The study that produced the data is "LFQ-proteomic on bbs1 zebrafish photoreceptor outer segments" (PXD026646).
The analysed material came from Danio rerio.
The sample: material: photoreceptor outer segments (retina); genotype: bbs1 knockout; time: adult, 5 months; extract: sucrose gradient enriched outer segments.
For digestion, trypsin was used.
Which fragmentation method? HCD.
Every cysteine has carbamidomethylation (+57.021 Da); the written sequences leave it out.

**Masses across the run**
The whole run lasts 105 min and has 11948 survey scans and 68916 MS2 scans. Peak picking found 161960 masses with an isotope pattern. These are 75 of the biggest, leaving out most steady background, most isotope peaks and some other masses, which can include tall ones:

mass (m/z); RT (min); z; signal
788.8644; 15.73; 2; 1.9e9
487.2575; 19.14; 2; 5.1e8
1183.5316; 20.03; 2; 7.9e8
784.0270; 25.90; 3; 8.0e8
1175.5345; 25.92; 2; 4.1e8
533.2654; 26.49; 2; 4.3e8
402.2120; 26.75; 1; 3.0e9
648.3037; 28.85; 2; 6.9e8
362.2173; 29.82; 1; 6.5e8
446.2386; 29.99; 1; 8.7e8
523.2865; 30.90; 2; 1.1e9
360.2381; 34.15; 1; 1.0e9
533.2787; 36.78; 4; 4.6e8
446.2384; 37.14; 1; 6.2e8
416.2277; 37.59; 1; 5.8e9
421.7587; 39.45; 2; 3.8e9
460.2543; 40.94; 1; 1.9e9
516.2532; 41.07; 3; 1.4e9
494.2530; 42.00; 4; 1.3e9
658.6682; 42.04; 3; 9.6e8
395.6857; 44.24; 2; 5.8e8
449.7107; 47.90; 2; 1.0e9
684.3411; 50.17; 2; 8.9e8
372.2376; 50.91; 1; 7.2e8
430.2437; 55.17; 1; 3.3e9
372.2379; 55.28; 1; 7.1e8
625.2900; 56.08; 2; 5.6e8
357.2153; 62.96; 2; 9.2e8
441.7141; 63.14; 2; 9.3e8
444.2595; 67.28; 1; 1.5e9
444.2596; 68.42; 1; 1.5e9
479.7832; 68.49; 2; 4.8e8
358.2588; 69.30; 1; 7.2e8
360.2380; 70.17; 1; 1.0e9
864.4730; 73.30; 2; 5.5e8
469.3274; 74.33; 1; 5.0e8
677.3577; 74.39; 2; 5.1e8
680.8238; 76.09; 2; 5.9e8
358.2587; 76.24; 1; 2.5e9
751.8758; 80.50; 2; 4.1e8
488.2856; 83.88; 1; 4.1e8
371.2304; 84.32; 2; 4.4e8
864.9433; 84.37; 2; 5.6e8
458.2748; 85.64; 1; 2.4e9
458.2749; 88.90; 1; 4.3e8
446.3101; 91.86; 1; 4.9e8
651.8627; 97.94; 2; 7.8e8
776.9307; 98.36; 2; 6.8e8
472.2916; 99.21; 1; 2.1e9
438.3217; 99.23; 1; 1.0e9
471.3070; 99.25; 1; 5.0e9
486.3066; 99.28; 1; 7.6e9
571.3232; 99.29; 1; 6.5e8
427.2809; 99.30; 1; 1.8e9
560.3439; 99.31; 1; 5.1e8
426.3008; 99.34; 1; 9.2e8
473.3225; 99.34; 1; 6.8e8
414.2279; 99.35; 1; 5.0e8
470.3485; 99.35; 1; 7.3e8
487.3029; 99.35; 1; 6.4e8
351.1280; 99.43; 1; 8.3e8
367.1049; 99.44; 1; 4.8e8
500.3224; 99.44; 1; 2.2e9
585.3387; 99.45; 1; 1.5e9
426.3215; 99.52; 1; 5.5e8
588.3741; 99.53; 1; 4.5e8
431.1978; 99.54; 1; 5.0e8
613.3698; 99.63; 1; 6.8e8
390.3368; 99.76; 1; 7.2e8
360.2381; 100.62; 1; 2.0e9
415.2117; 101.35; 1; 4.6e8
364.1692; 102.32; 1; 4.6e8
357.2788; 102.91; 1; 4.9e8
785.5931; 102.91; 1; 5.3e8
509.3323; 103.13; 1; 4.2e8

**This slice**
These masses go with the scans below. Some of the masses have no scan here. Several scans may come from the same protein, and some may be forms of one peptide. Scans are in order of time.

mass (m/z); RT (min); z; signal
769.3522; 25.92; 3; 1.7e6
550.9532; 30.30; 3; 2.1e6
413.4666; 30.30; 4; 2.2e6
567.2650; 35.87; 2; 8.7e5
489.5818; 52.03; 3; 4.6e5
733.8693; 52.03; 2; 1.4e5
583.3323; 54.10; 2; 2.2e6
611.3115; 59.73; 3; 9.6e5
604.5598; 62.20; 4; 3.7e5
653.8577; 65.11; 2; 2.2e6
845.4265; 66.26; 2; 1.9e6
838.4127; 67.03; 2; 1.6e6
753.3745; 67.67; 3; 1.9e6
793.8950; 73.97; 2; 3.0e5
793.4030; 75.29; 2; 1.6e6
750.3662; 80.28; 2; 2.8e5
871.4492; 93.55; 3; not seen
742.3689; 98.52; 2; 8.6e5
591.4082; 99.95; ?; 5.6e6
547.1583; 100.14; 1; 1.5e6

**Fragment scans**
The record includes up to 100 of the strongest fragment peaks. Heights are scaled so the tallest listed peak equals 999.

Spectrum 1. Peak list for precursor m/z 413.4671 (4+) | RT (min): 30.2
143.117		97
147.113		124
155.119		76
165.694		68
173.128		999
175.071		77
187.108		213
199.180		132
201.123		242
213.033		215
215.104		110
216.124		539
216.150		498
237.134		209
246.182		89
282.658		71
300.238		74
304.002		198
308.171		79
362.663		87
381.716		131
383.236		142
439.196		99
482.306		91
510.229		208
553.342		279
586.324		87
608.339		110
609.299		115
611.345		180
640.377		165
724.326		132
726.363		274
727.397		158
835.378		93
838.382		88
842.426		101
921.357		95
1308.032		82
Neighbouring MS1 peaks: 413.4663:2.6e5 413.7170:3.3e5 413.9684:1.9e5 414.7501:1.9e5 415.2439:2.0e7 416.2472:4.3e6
First choice: TVAVHSDVDSSAVHVK
P(correct): 99%
Explained peaks:
y1: 147.113
a2: 173.128
b2: 201.123
y2: 246.182
int. AVH: 308.171
y3: 383.236
y4: 482.306
y5: 553.342
y6: 640.377
y7: 727.397
y8: 842.426

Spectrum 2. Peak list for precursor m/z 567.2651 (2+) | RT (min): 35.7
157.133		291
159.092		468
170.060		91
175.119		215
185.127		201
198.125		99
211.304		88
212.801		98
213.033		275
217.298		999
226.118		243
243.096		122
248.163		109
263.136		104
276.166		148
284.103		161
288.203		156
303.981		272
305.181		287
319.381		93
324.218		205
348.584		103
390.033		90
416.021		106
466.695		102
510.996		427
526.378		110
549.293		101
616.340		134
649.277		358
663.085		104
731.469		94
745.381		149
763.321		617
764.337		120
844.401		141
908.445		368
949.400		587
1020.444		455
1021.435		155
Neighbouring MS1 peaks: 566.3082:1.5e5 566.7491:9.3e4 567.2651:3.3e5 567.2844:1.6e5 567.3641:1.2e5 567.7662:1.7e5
First choice: IAWNDEETR
P(correct): 99%
Explained peaks:
a2: 157.133
imm. W: 159.092
y1: 175.119
b2: 185.127
y2: 276.166
y7-NH3++: 466.695
y5: 649.277
y6: 763.321
y7: 949.400
y8: 1020.444

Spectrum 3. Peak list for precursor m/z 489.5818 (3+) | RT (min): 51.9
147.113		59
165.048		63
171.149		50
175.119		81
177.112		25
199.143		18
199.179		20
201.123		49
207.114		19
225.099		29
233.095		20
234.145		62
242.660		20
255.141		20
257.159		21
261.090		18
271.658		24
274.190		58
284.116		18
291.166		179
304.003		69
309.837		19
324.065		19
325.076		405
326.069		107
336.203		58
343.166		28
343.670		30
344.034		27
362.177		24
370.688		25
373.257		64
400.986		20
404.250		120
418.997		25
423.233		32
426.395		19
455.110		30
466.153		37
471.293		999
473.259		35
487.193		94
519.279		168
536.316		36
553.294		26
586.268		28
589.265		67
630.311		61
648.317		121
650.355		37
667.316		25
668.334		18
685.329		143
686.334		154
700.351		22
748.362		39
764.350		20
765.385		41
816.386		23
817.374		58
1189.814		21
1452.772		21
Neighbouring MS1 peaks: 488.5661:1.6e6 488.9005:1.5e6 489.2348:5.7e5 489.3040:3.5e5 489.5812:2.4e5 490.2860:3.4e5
First choice: KMEEALDNYVVR
P(correct): 99%
Explained peaks:
y1: 175.119
y2-NH3: 257.159
y2: 274.190
b6-NH3++: 343.166
y3: 373.257
y4: 536.316
b5: 589.265
y5: 650.355
b6-NH3: 685.329
y6-NH3: 748.362
y6: 765.385
b7: 817.374

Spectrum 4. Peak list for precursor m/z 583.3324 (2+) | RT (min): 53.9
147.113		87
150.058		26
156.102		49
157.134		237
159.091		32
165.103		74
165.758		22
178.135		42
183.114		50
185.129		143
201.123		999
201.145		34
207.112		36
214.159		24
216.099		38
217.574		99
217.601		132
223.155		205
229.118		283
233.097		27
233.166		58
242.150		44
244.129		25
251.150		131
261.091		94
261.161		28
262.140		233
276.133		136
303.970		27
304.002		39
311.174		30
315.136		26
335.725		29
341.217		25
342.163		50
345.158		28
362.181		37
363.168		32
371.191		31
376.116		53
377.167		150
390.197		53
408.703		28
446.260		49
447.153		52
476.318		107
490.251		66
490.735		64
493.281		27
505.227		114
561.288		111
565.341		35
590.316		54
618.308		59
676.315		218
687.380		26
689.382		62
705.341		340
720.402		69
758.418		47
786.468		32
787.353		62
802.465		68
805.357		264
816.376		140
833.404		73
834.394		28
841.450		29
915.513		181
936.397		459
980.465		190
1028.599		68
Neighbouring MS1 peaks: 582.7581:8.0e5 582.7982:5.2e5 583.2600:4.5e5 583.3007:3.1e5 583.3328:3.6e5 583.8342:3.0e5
First choice: HIEIQVLADK
P(correct): 99%
Explained peaks:
y1: 147.113
a2: 223.155
y2-H2O: 244.129
b2: 251.150
y2: 262.140
b5++: 311.174
b3-H2O: 362.181
y4: 446.260
b4: 493.281
b6: 720.402
y7: 786.468
y8: 915.513
y9: 1028.599
Likely interfering peptide: DIMEDAIDDK, charge 2, m/z 582.76; its peaks: b2 229.118, y3 377.167, y4 490.251, y5 561.288, y6 676.315, y7 805.357, y8 936.397

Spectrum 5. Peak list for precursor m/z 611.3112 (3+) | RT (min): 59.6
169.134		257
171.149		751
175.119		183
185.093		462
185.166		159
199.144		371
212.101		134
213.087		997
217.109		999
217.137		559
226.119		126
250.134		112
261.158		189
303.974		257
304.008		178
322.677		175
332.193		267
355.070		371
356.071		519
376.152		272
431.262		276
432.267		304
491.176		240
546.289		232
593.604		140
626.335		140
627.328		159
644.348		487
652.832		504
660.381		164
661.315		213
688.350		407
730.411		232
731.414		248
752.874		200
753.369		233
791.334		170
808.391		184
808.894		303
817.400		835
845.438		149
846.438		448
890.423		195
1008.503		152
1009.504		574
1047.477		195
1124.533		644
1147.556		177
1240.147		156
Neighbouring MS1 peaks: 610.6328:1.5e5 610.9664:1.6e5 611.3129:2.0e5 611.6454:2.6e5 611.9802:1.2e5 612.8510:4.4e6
First choice: VVEEAPSTFLDPDTRR
P(correct): 90%
Explained peaks:
a2: 171.149
y1: 175.119
b2: 199.144
y5++: 322.677
y3: 432.267
int. PSTFL: 546.289
y5-H2O: 626.335
y5-NH3: 627.328
y5: 644.348
y11++: 652.832
int. PSTFLD: 661.315
y12++: 688.350
y13++: 752.874
y14-H2O++: 808.391
y14-H2O++ isotope: 808.894
y14++: 817.400

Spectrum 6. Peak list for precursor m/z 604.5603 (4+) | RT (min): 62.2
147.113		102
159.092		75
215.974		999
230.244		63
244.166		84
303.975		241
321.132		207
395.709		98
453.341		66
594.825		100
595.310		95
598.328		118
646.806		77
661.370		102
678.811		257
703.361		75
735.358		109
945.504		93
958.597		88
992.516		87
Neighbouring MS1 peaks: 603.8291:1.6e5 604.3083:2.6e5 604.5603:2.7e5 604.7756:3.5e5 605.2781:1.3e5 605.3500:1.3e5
First choice: RLAAEGVTFIGPDTHAIQAM(+15.99)GDK as its M+1 isotope
P(correct): 60%
Runners-up: none of these 40%
Explained peaks:
y1: 147.113
b6: 598.328
y13++: 678.811
y14++: 735.358
b9: 945.504

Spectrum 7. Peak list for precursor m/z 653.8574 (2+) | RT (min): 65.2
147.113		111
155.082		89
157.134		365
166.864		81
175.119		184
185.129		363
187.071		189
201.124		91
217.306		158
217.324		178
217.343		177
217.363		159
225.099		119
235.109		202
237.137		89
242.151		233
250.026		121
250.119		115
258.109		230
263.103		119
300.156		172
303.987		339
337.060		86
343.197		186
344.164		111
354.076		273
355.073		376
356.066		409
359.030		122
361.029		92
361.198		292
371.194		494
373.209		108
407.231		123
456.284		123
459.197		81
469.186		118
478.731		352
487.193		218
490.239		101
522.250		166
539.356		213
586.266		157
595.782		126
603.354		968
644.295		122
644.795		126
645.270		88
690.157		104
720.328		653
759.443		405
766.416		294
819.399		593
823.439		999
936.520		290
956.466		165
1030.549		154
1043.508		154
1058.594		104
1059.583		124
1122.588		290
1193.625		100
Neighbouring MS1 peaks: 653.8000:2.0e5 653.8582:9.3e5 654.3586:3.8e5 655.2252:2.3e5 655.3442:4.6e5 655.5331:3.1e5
First choice: IAGEIGYPVM(+15.99)IK
P(correct): 99%
Explained peaks:
y1: 147.113
a2: 157.134
b2: 185.129
b3: 242.151
int. AGE: 258.109
int. GEI: 300.156
a4: 343.197
int. PVM(+15.99): 344.164
b4: 371.194
y3: 407.231
y5-CH4SO: 539.356
y5: 603.354
y7-CH4SO: 759.443
y6: 766.416
y7: 823.439
y8: 936.520
y10-CH4SO: 1058.594
y10: 1122.588
y11: 1193.625

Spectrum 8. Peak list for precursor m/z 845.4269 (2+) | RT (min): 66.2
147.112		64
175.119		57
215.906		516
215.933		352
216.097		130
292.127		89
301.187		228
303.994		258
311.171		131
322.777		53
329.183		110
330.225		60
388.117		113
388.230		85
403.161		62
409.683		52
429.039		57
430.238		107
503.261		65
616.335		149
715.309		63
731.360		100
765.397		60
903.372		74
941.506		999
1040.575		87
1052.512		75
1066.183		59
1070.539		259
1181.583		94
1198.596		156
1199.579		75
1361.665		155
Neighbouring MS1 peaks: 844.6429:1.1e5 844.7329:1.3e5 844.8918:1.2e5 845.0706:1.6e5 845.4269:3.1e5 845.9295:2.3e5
First choice: LSQYQEPLDLDNVR
P(correct): 99%
Explained peaks:
y1: 175.119
int. SQ: 216.097
int. QY: 292.127
a3: 301.187
b3-H2O: 311.171
b3: 329.183
y3: 388.230
y4: 503.261
y5: 616.335
y6: 731.360
y8: 941.506
y9: 1070.539
y10-NH3: 1181.583
y10: 1198.596
y11: 1361.665

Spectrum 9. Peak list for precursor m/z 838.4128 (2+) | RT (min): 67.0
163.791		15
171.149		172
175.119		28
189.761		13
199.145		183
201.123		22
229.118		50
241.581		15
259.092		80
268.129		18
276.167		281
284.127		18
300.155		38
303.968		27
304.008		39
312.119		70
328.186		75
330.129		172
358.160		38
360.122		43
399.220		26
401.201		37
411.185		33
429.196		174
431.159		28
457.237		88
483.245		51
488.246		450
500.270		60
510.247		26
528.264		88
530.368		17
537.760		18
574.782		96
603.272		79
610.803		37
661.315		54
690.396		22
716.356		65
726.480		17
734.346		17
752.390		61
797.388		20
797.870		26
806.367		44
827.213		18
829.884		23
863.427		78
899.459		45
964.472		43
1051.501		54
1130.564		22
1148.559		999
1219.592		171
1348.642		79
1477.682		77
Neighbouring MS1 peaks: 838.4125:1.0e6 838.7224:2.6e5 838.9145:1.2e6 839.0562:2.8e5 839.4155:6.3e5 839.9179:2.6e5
Against scan 5, this peptide measures about 156.10 Da lighter. The peaks in common include that scan's b2 and y1. Moved by the same mass, divided by the ion's charge: that scan's y3 to 276.167 (y2 here), y5 to 488.246 (y4 here), y11++ to 574.782 (y10++ here).
First choice: VVEEAPSTFLDPDTR
P(correct): 99%
Explained peaks:
a2: 171.149
y1: 175.119
b2: 199.145
int. VE-CO: 201.123
int. VE: 229.118
int. EE: 259.092
y2: 276.167
int. EEA-H2O: 312.119
b3: 328.186
int. EEA: 330.129
int. VEE: 358.160
int. VEEA: 429.196
y4: 488.246
a5: 500.270
b5: 528.264
y10++: 574.782
y5: 603.272
int. PSTFLD: 661.315
y6: 716.356
y7: 863.427
y8: 964.472
y9: 1051.501
y10: 1148.559
y11: 1219.592
y12: 1348.642
y13: 1477.682

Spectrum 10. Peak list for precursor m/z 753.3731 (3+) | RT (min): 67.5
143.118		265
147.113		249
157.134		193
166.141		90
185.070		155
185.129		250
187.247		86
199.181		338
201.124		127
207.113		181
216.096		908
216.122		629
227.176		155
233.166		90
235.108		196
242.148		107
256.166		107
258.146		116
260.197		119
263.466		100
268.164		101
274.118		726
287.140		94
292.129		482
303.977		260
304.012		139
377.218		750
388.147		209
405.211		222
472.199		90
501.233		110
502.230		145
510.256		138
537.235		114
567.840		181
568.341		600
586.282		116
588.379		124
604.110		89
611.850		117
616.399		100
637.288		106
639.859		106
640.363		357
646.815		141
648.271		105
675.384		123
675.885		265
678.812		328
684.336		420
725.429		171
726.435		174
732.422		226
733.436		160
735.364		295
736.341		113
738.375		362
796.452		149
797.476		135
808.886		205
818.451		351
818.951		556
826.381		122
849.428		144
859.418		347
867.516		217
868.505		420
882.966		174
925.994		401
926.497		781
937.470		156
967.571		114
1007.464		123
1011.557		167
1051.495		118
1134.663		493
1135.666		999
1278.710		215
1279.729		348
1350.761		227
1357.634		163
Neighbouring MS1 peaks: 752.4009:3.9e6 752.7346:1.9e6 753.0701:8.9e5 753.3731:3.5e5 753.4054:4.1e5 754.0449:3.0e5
First choice: LAAEGVTFIGPDTHAIQAM(+15.99)GDK
P(correct): 90%
Explained peaks:
y1: 147.113
a2: 157.134
b2: 185.129
b3: 256.166
y5: 537.235
y13-CH4SO++: 646.815
y6-NH3: 648.271
y13++: 678.812
y14++: 735.364
y15++: 808.886
y8: 849.428
y16++: 859.418
y18++: 937.470
Likely interfering peptide: FSGISQGDLAGSPAVAAHGATVLK, charge 3, m/z 752.07; its peaks: b2 235.108, y2 260.197, b3 292.129, b4 405.211, y7 725.429, y12 1134.663

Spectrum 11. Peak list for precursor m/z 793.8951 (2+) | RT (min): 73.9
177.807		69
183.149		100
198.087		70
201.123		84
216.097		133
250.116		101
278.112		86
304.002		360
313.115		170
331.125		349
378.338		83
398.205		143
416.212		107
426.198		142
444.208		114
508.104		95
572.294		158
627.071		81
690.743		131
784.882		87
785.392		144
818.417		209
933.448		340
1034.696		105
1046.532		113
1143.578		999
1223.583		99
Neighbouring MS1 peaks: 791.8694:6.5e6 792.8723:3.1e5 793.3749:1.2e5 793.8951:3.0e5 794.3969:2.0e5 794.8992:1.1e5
First choice: QSDIPIN(+0.98)GWAIESR
P(correct): 90%
Explained peaks:
b2-H2O: 198.087
b2: 216.097
b3-H2O: 313.115
b3: 331.125
a4: 416.212
b4-H2O: 426.198
b4: 444.208
y10++: 572.294
parent-H2O++: 784.882
y7: 818.417
y8: 933.448
y9: 1046.532
y10: 1143.578

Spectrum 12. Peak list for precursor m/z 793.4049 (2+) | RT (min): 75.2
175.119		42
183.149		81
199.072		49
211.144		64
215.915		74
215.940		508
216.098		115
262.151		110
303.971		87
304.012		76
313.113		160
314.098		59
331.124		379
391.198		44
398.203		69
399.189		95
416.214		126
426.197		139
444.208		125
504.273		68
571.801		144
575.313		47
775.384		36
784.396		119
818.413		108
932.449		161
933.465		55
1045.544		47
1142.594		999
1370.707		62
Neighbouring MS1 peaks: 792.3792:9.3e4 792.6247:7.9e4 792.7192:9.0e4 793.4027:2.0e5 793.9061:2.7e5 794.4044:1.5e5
Compared with scan 11, this peptide measures about 0.98 Da lighter. Recurring here: that scan's b2, b3, b4 and y7. Moved by the same mass, divided by the ion's charge: scan 11's y8 to 932.449, y9 to 1045.544, y10 to 1142.594, y10++ to 571.801.
First choice: QSDIPINGWAIESR
P(correct): 99%
Explained peaks:
y1: 175.119
int. IP-CO: 183.149
b2-NH3: 199.072
int. IP: 211.144
b2: 216.098
y2: 262.151
b3-H2O: 313.113
b3-NH3: 314.098
b3: 331.124
y3: 391.198
a4: 416.214
b4-H2O: 426.197
b4: 444.208
y4: 504.273
y10++: 571.801
y5: 575.313
parent-H2O++: 784.396
y7: 818.413
y8: 932.449
y9: 1045.544
y10: 1142.594
y12: 1370.707

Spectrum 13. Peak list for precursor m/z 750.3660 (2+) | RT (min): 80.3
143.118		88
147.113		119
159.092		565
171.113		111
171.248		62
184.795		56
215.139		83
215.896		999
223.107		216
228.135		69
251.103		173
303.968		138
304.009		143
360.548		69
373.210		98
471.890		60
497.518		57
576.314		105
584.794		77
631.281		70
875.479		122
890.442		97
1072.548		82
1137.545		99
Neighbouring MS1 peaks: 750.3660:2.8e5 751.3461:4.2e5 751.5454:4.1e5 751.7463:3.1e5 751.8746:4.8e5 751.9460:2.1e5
First choice: SYLNM(+15.99)DAIMNAIK
P(correct): 90%
Explained peaks:
y1: 147.113
a2: 223.107
b2: 251.103
y5: 576.314
y8: 875.479
y10-CH4SO: 1072.548

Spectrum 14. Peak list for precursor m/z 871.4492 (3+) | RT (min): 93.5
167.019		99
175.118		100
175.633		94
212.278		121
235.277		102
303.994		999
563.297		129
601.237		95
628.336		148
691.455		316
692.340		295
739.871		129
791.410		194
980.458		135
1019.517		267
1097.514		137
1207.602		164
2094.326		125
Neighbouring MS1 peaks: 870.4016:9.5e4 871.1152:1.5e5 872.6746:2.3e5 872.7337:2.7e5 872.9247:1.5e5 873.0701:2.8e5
First choice: LQVEHPITECITGLDLVEQM(+15.99)IR as its M+2 isotope
P(correct): 90%
Explained peaks:
y1: 175.118
y4: 563.297
y5: 692.340
b13++: 739.871
y6: 791.410
y8: 1019.517

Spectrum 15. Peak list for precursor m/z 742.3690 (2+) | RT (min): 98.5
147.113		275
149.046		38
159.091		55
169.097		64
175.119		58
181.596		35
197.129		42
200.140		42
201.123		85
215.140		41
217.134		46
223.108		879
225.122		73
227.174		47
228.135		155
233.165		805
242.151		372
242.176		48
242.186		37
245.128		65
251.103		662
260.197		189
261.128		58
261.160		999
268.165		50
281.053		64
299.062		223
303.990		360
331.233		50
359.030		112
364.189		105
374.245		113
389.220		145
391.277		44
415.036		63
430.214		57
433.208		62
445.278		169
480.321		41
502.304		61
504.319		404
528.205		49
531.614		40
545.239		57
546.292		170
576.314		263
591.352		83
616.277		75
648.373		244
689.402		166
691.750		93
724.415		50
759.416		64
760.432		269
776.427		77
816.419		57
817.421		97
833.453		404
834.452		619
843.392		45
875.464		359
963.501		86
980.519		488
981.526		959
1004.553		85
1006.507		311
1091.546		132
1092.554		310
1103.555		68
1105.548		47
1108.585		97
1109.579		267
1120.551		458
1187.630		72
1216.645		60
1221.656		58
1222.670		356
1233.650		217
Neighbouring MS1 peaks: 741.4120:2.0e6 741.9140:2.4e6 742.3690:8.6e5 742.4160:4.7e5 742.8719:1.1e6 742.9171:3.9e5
Against scan 13, this peptide measures about 15.99 Da lighter. Shared peaks include scan 13's b2, y1, y5 and y8.
First choice: SYLNMDAIMNAIK
P(correct): 99%
Explained peaks:
y1: 147.113
a2: 223.108
y2-H2O: 242.186
b2: 251.103
y2: 260.197
y3: 331.233
b3: 364.189
int. AIMN: 430.214
y4: 445.278
y5: 576.314
y6: 689.402
y7: 760.432
y8: 875.464
y9: 1006.507
y10: 1120.551

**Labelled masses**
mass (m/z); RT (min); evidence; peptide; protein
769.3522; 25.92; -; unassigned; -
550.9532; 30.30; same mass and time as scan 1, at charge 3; TVAVHSDVDSSAVHVK; pcca
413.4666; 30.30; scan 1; TVAVHSDVDSSAVHVK; pcca
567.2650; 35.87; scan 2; IAWNDEETR; pcca
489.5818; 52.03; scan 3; KMEEALDNYVVR; pcca
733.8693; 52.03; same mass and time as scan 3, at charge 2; KMEEALDNYVVR; pcca
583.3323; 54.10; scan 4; HIEIQVLADK; pcca
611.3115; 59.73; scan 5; VVEEAPSTFLDPDTRR; pcca
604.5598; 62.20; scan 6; RLAAEGVTFIGPDTHAIQAM(+15.99)GDK as its M+1 isotope (uncertain); pcca, if the peptide is right
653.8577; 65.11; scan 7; IAGEIGYPVM(+15.99)IK; pcca
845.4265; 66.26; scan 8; LSQYQEPLDLDNVR; pcca
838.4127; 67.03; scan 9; VVEEAPSTFLDPDTR; pcca
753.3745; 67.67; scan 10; LAAEGVTFIGPDTHAIQAM(+15.99)GDK; pcca
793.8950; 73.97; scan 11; QSDIPIN(+0.98)GWAIESR; pcca
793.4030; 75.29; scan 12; QSDIPINGWAIESR; pcca
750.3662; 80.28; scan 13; SYLNM(+15.99)DAIMNAIK; pcca
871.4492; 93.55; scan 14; LQVEHPITECITGLDLVEQM(+15.99)IR as its M+2 isotope; pcca
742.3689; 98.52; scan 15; SYLNMDAIMNAIK; pcca
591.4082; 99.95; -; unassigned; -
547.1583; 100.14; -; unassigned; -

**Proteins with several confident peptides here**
- Scans 1, 2, 3, 4, 5, 7, 8, 9, 10, 11, 12, 13, 14 and 15: 12 peptides of Propionyl-CoA carboxylase alpha chain, mitochondrial (pcca, Q6DGE2). These scans cover residues 70-85, 101-113, 137-158, 189-200, 212-220, 250-259, 280-295, 335-356, 367-380, 398-411 and 446-457 of its 709 residues. Scan 6 may belong here too.